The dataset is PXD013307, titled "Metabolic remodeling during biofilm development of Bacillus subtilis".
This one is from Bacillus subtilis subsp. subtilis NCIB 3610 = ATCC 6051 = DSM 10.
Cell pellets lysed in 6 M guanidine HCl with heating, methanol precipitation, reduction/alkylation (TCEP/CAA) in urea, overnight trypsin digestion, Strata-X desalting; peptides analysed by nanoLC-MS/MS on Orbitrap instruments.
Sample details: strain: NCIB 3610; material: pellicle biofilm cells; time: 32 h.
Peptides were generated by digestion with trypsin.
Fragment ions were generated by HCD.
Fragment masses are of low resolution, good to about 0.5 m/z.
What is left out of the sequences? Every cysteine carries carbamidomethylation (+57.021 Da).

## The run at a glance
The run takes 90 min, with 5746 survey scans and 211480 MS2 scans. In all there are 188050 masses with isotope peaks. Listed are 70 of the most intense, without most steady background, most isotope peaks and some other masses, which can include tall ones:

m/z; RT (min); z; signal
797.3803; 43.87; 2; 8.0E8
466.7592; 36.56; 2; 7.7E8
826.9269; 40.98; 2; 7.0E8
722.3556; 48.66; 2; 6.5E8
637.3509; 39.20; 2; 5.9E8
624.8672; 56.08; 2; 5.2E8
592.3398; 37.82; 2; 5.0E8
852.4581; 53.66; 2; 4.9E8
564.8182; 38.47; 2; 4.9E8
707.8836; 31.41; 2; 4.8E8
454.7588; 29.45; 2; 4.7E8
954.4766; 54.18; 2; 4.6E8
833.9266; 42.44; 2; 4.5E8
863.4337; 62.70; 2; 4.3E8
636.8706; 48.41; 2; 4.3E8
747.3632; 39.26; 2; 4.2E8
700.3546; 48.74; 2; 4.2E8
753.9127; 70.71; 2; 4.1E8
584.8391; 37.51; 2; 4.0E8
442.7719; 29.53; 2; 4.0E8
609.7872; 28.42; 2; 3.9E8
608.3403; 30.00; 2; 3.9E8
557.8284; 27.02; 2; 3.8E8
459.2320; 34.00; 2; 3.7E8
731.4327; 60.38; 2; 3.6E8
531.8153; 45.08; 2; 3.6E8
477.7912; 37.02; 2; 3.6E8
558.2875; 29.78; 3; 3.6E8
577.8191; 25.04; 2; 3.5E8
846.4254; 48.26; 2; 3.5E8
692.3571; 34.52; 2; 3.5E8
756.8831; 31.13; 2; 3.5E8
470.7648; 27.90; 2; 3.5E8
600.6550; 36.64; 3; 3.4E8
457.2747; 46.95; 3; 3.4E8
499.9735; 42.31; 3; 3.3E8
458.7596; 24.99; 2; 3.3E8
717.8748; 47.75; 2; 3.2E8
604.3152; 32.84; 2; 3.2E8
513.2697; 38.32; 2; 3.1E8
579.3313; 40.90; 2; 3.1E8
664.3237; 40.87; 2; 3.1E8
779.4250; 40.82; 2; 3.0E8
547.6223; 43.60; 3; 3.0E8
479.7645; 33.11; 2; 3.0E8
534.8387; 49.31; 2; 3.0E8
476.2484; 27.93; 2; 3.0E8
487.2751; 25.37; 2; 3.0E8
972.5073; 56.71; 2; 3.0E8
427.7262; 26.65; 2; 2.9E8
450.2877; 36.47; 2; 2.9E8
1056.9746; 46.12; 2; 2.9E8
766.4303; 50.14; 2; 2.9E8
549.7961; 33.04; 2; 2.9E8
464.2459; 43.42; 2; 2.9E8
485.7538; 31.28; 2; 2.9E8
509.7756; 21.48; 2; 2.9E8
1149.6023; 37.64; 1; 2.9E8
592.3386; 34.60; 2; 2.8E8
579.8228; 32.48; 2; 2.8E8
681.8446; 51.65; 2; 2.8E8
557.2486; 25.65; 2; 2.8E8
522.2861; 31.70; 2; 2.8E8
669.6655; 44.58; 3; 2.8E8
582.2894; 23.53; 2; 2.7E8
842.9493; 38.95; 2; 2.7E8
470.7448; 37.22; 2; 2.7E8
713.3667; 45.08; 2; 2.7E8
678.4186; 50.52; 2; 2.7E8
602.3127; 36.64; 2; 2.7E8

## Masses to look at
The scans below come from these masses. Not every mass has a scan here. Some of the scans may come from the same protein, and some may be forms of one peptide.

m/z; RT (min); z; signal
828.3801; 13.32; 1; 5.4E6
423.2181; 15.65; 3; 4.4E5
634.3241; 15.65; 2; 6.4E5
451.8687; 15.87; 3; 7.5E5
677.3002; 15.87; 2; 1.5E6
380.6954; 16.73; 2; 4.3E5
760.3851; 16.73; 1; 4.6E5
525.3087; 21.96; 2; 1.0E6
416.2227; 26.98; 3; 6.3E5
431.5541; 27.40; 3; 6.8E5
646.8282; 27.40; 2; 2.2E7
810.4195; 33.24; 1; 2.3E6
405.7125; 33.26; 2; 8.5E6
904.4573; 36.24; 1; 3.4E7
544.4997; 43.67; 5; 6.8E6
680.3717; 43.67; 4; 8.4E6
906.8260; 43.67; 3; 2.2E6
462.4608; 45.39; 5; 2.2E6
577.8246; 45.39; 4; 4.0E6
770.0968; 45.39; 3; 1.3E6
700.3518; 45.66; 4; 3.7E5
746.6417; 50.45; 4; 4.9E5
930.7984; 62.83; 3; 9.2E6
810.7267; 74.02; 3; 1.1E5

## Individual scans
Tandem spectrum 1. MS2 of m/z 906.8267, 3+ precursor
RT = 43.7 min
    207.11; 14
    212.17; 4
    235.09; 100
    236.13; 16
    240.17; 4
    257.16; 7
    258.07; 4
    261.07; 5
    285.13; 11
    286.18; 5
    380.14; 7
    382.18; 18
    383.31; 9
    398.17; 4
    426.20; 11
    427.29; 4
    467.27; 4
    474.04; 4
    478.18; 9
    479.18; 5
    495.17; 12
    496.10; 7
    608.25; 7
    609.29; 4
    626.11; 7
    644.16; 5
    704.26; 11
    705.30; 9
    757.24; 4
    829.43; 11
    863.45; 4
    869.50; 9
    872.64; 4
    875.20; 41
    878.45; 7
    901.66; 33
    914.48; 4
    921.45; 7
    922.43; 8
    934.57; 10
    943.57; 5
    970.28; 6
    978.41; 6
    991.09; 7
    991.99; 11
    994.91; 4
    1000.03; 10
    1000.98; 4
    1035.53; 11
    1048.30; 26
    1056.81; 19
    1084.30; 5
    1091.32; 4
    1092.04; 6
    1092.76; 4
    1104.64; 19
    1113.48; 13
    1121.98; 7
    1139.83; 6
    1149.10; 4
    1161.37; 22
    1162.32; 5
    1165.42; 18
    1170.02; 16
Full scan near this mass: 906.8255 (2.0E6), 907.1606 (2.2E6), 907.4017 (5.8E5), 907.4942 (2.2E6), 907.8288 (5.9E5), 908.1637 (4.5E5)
Explained peaks: 478.18: y4, 704.26: y6, 235.09: b2, 382.18: b3, 608.25: b5, 943.57: b17^2+, 1056.81: b19^2+, 934.57: b17-H2O^2+, 207.11: a2
Match: PHFLILNGPNVNRLGSREPEVFGR
ID confidence: 90%
From: 3-dehydroquinate dehydratase (yqhS, P54517)

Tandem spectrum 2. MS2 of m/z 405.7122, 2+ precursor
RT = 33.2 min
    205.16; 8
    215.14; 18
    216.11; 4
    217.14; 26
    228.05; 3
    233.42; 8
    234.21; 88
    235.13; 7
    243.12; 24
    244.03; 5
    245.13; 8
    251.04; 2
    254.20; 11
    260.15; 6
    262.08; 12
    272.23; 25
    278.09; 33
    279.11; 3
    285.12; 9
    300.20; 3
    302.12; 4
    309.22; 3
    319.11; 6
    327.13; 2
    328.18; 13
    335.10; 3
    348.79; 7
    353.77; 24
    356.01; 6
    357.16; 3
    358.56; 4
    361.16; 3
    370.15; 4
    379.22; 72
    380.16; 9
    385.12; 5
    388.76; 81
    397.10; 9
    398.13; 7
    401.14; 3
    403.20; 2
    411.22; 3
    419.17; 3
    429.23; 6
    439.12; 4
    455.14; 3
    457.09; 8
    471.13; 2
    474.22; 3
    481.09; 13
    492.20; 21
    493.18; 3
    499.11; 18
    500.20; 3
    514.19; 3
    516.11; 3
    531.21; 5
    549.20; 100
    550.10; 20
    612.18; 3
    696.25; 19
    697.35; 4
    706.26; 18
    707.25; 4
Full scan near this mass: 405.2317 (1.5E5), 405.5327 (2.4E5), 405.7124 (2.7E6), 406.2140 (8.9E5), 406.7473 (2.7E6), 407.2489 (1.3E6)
Explained peaks: 278.09: y2, 379.22: y3, 492.20: y4, 549.20: y5, 696.25: y6, 262.08: b2, 319.11: b3, 361.16: y3-H2O, 474.22: y4-H2O, 531.21: y5-H2O, 245.13: b2-NH3, 302.12: b3-NH3, 234.21: a2, 380.16: y3 isotope, 493.18: y4 isotope, 550.10: y5 isotope, 697.35: y6 isotope
Match: NFGITMK
ID confidence: 99%
From: Polyamine aminopropyltransferase (speE, P70998)

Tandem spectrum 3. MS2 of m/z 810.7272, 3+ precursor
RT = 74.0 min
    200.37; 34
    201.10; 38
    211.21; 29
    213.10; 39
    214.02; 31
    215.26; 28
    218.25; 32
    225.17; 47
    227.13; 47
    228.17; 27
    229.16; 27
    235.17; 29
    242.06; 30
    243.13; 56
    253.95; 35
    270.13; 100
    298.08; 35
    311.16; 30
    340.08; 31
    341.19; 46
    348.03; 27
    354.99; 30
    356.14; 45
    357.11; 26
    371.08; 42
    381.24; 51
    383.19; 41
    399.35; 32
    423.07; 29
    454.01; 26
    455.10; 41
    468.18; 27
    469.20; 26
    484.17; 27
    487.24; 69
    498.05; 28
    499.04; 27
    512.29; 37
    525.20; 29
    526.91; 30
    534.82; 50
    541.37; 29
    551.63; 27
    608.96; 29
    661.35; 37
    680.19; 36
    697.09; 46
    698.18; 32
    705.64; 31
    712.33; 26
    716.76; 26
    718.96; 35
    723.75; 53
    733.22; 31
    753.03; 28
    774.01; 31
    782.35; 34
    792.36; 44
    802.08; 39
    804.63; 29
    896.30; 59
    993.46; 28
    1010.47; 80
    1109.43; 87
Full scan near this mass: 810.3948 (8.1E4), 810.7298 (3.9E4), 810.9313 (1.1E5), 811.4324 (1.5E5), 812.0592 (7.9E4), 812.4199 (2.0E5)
Explained peaks: no ion series assigned
Match: unidentified

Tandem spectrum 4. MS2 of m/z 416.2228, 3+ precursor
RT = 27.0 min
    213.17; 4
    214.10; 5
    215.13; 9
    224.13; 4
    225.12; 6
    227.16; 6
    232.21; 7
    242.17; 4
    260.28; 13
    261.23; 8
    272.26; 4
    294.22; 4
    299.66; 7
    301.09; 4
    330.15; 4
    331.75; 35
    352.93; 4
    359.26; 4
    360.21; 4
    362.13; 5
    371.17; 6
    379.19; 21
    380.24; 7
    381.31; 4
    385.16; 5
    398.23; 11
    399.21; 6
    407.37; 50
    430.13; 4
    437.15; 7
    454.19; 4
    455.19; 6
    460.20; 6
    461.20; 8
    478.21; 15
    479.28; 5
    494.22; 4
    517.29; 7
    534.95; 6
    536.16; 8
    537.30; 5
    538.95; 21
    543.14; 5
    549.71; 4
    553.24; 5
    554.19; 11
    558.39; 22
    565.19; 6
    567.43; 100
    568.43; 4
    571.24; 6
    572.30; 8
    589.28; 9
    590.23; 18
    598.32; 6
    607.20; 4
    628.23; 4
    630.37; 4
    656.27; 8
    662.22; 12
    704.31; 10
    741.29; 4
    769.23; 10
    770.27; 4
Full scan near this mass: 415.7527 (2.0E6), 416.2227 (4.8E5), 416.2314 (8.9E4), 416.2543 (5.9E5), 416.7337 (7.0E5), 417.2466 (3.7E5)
Explained peaks: 379.19: y3, 478.21: y4, 607.20: y5, 704.31: y6, 538.95: y9^2+, 567.43: y10^2+, 769.23: b7, 385.16: b7^2+, 214.10: y2-H2O, 215.13: y2-NH3, 362.13: y3-NH3, 460.20: y4-H2O, 461.20: y4-NH3, 589.28: y5-H2O, 590.23: y5-NH3, 558.39: y10-H2O^2+, 380.24: y3 isotope, 479.28: y4 isotope, 770.27: b7 isotope
Match: LGSREPEVFGR
ID confidence: 99%
From: 3-dehydroquinate dehydratase (yqhS, P54517)

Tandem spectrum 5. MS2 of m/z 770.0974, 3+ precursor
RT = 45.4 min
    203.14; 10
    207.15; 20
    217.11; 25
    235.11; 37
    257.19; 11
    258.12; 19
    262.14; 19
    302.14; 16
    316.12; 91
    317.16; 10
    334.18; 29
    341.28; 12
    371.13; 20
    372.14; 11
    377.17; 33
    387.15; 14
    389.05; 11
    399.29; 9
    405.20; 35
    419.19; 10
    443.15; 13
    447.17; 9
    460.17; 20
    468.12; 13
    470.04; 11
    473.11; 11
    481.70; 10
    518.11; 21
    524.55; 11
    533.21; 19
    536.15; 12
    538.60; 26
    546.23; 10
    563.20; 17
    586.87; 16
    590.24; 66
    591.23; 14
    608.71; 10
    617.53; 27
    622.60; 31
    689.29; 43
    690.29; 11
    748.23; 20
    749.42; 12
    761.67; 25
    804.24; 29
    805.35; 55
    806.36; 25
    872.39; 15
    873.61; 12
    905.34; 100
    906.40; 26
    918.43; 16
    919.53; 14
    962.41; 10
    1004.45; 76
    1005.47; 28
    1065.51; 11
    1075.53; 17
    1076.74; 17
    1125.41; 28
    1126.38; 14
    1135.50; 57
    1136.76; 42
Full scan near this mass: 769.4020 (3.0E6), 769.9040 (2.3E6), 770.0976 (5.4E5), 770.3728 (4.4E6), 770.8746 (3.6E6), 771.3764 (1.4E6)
Explained peaks: 563.20: y4, 748.23: y6, 805.35: y7, 918.43: y8, 1065.51: y9, 1136.76: y10, 617.53: y11^2+, 341.28: b3, 962.41: b8, 481.70: b8^2+, 1075.53: b9, 586.87: b10^2+, 622.60: b11^2+, 546.23: y4-NH3, 749.42: y6 isotope, 806.36: y7 isotope
Match: IINIHHSFLPAFIGANPYKR
ID confidence: 99%
From: Formyltetrahydrofolate deformylase (purU, O34990)

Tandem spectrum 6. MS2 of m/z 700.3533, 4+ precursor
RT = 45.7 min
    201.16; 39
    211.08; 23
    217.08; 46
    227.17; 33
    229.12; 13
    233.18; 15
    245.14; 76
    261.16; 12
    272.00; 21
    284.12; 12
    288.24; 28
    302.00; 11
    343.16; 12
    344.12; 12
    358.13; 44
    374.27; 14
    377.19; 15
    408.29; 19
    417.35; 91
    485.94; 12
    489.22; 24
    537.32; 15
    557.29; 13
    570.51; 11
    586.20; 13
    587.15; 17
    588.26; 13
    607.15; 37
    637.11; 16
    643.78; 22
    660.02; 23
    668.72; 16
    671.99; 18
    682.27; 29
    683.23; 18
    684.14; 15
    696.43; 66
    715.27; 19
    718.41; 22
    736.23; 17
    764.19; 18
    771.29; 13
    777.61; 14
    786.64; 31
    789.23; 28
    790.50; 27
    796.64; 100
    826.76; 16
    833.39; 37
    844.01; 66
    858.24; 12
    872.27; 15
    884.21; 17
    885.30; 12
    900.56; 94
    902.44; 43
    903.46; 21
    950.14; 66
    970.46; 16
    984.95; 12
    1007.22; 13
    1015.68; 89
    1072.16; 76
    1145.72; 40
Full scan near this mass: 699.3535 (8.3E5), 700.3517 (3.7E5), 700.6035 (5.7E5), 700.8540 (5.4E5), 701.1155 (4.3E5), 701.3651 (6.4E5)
Explained peaks: 417.35: y3, 789.23: y6, 902.44: y7, 1015.68: y8, 764.19: y13^2+, 858.24: y23^3+, 227.17: b2, 284.12: b3, 637.11: b12^2+, 844.01: b16^2+, 771.29: y6-H2O, 903.46: y7 isotope
Match: LIGATSHYVTNDLDEGPIIEQDIER
ID confidence: 90%
From: Formyltetrahydrofolate deformylase (purU, O34990)

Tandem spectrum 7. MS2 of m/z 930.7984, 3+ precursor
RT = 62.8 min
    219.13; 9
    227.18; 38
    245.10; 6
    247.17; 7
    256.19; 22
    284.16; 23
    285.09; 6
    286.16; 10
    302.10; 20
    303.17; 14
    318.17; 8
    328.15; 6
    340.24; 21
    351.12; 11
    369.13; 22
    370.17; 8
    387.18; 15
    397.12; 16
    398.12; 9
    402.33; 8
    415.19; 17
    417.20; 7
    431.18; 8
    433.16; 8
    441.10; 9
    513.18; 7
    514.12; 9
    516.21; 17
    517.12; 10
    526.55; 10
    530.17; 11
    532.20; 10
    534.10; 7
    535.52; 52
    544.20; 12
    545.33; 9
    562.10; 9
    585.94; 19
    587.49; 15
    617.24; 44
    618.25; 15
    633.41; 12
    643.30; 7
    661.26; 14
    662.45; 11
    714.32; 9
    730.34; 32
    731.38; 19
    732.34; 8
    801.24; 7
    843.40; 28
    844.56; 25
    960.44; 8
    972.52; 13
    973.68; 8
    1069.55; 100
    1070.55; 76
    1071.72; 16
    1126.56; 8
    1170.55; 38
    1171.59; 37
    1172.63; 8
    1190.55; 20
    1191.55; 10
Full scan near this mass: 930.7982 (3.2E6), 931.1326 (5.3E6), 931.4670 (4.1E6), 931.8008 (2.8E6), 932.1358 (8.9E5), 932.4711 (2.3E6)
Explained peaks: 516.21: y4, 617.24: y5, 730.34: y6, 843.40: y7, 972.52: y8, 1069.55: y9, 535.52: y9^2+, 1170.55: y10, 585.94: y10^2+, 245.10: b2, 302.10: b3, 415.19: b4, 562.10: b5, 661.26: b6, 1190.55: b11, 397.12: b4-H2O, 544.20: b5-H2O, 643.30: b6-H2O, 714.32: b7-H2O, 534.10: a5, 618.25: y5 isotope, 731.38: y6 isotope, 973.68: y8 isotope, 1070.55: y9 isotope, 1191.55: b11 isotope
Match: EDGIFVAQTDNPWFTPELITNVQR
ID confidence: 99%
From: Polyamine aminopropyltransferase (speE, P70998)

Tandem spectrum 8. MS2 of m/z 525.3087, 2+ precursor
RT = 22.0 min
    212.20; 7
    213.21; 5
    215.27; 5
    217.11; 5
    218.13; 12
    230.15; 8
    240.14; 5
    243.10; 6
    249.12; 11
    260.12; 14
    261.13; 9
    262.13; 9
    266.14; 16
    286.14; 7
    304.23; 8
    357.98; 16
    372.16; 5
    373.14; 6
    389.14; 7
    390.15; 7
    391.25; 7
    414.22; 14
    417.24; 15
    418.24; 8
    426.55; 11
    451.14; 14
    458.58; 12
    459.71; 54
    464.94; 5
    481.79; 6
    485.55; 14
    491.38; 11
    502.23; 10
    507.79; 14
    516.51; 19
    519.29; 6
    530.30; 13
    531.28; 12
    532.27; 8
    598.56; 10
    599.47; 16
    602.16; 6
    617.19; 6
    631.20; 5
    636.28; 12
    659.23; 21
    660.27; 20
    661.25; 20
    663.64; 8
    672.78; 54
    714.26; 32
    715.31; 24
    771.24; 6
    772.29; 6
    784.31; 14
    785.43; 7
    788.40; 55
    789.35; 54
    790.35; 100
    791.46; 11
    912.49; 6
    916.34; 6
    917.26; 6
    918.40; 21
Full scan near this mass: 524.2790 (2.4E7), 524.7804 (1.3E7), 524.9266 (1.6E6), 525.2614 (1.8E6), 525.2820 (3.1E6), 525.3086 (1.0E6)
Explained peaks: 218.13: y2, 414.22: y4, 243.10: y5^2+, 598.56: y6, 784.31: y8, 912.49: y9, 266.14: b2, 636.28: b6, 249.12: b2-NH3, 516.51: precursor-H2O^2+, 785.43: y8 isotope
Match: HQSVIAPVAK
ID confidence: 90%
From: 3-dehydroquinate dehydratase (yqhS, P54517)

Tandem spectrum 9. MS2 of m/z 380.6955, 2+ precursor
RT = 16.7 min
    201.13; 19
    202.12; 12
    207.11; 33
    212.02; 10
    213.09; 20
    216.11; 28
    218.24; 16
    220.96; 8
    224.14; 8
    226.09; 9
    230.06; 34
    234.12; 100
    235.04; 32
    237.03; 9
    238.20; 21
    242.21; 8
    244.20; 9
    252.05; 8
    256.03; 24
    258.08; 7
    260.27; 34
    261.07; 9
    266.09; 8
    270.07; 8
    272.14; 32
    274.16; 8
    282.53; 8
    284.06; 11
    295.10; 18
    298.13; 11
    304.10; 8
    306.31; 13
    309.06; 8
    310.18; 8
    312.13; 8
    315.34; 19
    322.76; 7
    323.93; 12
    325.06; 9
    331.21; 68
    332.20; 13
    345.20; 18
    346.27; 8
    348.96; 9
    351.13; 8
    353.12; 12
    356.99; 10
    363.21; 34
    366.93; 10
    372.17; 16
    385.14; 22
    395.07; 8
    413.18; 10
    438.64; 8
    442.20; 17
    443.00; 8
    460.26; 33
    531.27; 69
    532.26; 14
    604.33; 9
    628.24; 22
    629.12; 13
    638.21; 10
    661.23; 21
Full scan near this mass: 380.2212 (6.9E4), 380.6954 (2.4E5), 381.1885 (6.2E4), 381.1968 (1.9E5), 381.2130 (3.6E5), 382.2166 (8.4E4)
Explained peaks: 260.27: y2, 331.21: y3, 460.26: y4, 531.27: y5, 230.06: b2, 242.21: y2-H2O, 212.02: b2-H2O, 213.09: b2-NH3, 284.06: b3-NH3, 532.26: y5 isotope
Match: DNAEALK
ID confidence: 99%
From: Formyltetrahydrofolate deformylase (purU, O34990)

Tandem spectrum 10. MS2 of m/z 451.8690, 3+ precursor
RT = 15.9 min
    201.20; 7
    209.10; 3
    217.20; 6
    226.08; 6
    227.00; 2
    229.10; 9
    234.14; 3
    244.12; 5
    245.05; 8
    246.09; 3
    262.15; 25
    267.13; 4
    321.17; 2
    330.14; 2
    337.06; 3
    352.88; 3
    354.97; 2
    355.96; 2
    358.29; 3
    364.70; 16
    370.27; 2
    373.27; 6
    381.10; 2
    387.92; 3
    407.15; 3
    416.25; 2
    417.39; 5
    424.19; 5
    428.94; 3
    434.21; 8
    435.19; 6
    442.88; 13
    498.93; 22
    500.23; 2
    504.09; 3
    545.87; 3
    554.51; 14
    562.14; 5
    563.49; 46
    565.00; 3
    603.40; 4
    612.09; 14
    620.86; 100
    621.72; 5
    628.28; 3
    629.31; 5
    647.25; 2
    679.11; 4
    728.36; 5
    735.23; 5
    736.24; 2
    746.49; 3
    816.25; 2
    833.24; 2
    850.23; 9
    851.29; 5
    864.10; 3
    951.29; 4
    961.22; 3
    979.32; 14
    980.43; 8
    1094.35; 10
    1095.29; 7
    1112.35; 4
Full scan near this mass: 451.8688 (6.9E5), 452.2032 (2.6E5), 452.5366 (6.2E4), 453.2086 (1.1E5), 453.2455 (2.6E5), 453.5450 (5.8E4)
Explained peaks: 262.15: y2, 562.14: y5, 833.24: y7, 498.93: y8^2+, 563.49: y9^2+, 620.86: y10^2+, 229.10: b2, 358.29: b3, 245.05: y2-NH3, 979.32: y8-NH3, 554.51: y9-H2O^2+, 201.20: a2, 612.09: y10-H2O^2+ or y10-NH3^2+, 980.43: y8-NH3 isotope
Match: LDEYRDGNEDK
ID confidence: 99%
From: Formyltetrahydrofolate deformylase (purU, O34990)

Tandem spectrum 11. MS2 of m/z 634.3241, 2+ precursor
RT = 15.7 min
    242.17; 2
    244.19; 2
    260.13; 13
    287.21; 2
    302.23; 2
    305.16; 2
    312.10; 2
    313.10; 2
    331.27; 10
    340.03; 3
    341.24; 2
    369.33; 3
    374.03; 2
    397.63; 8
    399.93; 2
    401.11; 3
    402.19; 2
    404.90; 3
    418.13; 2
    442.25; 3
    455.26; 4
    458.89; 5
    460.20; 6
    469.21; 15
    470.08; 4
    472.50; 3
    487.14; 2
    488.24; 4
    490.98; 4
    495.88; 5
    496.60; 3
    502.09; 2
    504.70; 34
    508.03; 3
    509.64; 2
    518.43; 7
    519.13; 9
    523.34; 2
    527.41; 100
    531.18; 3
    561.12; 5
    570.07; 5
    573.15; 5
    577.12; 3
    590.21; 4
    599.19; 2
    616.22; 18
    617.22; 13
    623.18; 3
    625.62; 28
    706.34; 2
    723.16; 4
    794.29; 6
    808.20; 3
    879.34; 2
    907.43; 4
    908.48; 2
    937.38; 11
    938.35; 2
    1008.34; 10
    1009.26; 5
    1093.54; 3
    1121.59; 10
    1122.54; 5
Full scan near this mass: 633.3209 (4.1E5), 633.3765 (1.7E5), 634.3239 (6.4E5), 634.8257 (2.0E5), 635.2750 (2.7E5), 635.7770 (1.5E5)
Relative to scan 9, this peptide measures about 507.26 Da heavier. The peaks in common include that scan's y2, y3, y4 and y5.
Explained peaks: 260.13: y2, 331.27: y3, 460.20: y4, 531.18: y5, 527.41: y9^2+, 623.18: b5, 808.20: b7, 937.38: b8, 469.21: b8^2+, 1008.34: b9, 504.70: b9^2+, 1121.59: b10, 242.17: y2-H2O, 442.25: y4-H2O, 625.62: precursor-H2O^2+, 938.35: b8 isotope, 1009.26: b9 isotope, 1122.54: b10 isotope
Match: VDHRDNAEALK
ID confidence: 99%
From: Formyltetrahydrofolate deformylase (purU, O34990)

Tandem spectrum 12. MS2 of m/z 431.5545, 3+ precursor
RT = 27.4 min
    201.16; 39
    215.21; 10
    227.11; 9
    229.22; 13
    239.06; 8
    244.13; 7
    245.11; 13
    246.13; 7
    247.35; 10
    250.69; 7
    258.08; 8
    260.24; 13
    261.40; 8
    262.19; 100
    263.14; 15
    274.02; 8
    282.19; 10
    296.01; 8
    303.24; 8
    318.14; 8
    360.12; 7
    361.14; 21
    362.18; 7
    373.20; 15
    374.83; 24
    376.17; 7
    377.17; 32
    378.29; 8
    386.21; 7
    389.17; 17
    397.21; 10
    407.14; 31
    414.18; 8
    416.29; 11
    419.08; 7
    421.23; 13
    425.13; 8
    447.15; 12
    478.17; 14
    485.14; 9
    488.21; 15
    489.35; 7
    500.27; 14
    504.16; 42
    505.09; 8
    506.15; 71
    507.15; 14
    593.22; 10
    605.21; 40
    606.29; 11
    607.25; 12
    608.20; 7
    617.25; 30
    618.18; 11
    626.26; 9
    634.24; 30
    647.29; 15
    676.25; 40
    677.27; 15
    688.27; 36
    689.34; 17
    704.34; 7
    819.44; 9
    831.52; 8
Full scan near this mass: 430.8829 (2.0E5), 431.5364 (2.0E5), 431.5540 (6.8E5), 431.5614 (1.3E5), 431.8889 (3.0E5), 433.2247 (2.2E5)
Explained peaks: 262.19: y2, 377.17: y3, 506.15: y4, 605.21: y5, 303.24: y5^2+, 676.25: y6, 407.14: b3, 504.16: b4, 617.25: b5, 688.27: b6, 244.13: y2-H2O, 360.12: y3-NH3, 378.29: y3 isotope, 505.09: b4 isotope, 507.15: y4 isotope, 606.29: y5 isotope, 618.18: b5 isotope, 677.27: y6 isotope, 689.34: b6 isotope
Match: KYDPLAVEDSR
ID confidence: 99%
From: Polyamine aminopropyltransferase (speE, P70998)

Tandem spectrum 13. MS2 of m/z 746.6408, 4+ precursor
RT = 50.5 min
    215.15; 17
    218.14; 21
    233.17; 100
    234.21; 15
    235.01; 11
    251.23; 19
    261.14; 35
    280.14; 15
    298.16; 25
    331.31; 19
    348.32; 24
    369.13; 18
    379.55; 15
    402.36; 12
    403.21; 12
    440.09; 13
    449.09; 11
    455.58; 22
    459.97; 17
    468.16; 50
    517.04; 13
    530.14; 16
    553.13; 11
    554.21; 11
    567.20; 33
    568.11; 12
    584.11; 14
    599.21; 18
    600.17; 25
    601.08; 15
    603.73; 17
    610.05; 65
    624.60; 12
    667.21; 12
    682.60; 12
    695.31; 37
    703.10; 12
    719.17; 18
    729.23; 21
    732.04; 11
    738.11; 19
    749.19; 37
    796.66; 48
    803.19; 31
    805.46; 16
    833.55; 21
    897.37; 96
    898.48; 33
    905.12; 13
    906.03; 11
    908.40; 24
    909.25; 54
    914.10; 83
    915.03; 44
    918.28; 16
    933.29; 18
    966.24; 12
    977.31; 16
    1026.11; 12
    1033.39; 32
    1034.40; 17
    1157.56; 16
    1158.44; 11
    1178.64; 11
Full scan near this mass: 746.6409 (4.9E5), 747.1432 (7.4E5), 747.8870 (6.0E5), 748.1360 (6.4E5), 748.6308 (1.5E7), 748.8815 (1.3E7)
Explained peaks: 218.14: y2, 331.31: y3, 468.16: y4, 599.21: y5, 803.19: y7, 402.36: y7^2+, 918.28: y8, 459.97: y8^2+, 1033.39: y9, 738.11: y13^2+, 914.10: y16^2+, 610.05: y16^3+, 261.14: b2, 1157.56: b11, 233.17: a2, 1034.40: y9 isotope, 1158.44: b11 isotope
Match: FLPSIAGKLDDPRVDVQVDDGFMHIAK
ID confidence: 90%
From: Polyamine aminopropyltransferase (speE, P70998)

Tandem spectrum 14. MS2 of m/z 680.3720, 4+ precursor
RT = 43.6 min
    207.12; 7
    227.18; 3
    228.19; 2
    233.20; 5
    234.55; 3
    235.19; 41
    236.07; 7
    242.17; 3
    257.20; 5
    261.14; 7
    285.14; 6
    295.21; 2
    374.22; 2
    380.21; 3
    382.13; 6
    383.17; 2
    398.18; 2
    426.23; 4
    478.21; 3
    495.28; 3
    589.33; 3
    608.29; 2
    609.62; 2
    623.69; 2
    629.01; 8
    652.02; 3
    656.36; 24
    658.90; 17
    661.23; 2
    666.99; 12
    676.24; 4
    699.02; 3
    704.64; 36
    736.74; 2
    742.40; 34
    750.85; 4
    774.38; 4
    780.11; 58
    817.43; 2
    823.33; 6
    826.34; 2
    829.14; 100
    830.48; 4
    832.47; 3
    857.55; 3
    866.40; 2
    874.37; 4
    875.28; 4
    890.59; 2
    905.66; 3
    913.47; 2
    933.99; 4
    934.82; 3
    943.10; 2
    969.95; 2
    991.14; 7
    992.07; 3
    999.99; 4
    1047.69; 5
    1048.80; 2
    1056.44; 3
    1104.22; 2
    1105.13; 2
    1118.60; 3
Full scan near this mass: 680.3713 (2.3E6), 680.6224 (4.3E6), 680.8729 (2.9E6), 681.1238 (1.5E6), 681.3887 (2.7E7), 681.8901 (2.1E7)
Explained peaks: 629.01: y17^3+, 666.99: y18^3+, 742.40: y20^3+, 780.11: y21^3+, 829.14: y22^3+, 235.19: b2, 382.13: b3, 658.90: b12^2+, 589.33: y5-H2O, 207.12: a2, 704.64: y6 or y19^3+, 383.17: b3 isotope
Match: PHFLILNGPNVNRLGSREPEVFGR
ID confidence: 99%
From: 3-dehydroquinate dehydratase (yqhS, P54517)

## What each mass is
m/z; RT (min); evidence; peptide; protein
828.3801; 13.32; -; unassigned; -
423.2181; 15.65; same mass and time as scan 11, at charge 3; VDHRDNAEALK; purU
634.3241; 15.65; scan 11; VDHRDNAEALK; purU
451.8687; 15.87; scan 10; LDEYRDGNEDK; purU
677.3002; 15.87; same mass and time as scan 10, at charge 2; LDEYRDGNEDK; purU
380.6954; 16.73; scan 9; DNAEALK; purU
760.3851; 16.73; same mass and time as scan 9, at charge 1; DNAEALK; purU
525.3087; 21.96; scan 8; HQSVIAPVAK; yqhS
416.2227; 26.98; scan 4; LGSREPEVFGR; yqhS
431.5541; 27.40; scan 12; KYDPLAVEDSR; speE
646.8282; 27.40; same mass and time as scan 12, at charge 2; KYDPLAVEDSR; speE
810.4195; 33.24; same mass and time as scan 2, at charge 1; NFGITMK; speE
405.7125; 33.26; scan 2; NFGITMK; speE
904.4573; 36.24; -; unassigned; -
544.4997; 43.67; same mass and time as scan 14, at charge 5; PHFLILNGPNVNRLGSREPEVFGR; yqhS
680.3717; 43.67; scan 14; PHFLILNGPNVNRLGSREPEVFGR; yqhS
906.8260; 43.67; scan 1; PHFLILNGPNVNRLGSREPEVFGR; yqhS
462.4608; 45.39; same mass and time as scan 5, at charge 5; IINIHHSFLPAFIGANPYKR; purU
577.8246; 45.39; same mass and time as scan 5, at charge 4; IINIHHSFLPAFIGANPYKR; purU
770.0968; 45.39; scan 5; IINIHHSFLPAFIGANPYKR; purU
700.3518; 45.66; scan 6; LIGATSHYVTNDLDEGPIIEQDIER; purU
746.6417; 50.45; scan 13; FLPSIAGKLDDPRVDVQVDDGFMHIAK; speE
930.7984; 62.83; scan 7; EDGIFVAQTDNPWFTPELITNVQR; speE
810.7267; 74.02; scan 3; unassigned; -

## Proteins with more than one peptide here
- Scans 1, 4, 8 and 14: 3 peptides of 3-dehydroquinate dehydratase (yqhS, P54517). These scans cover residues 2-25 and 112-121 of its 148 residues.
- Scans 2, 7, 12 and 13: 4 peptides of Polyamine aminopropyltransferase (speE, P70998). These scans cover residues 13-19, 119-145, 182-205 and 237-247 of its 276 residues.
- Scans 5, 6, 9, 10 and 11: 5 peptides of Formyltetrahydrofolate deformylase (purU, O34990). These scans cover residues 9-19, 204-223 and 231-266 of its 300 residues.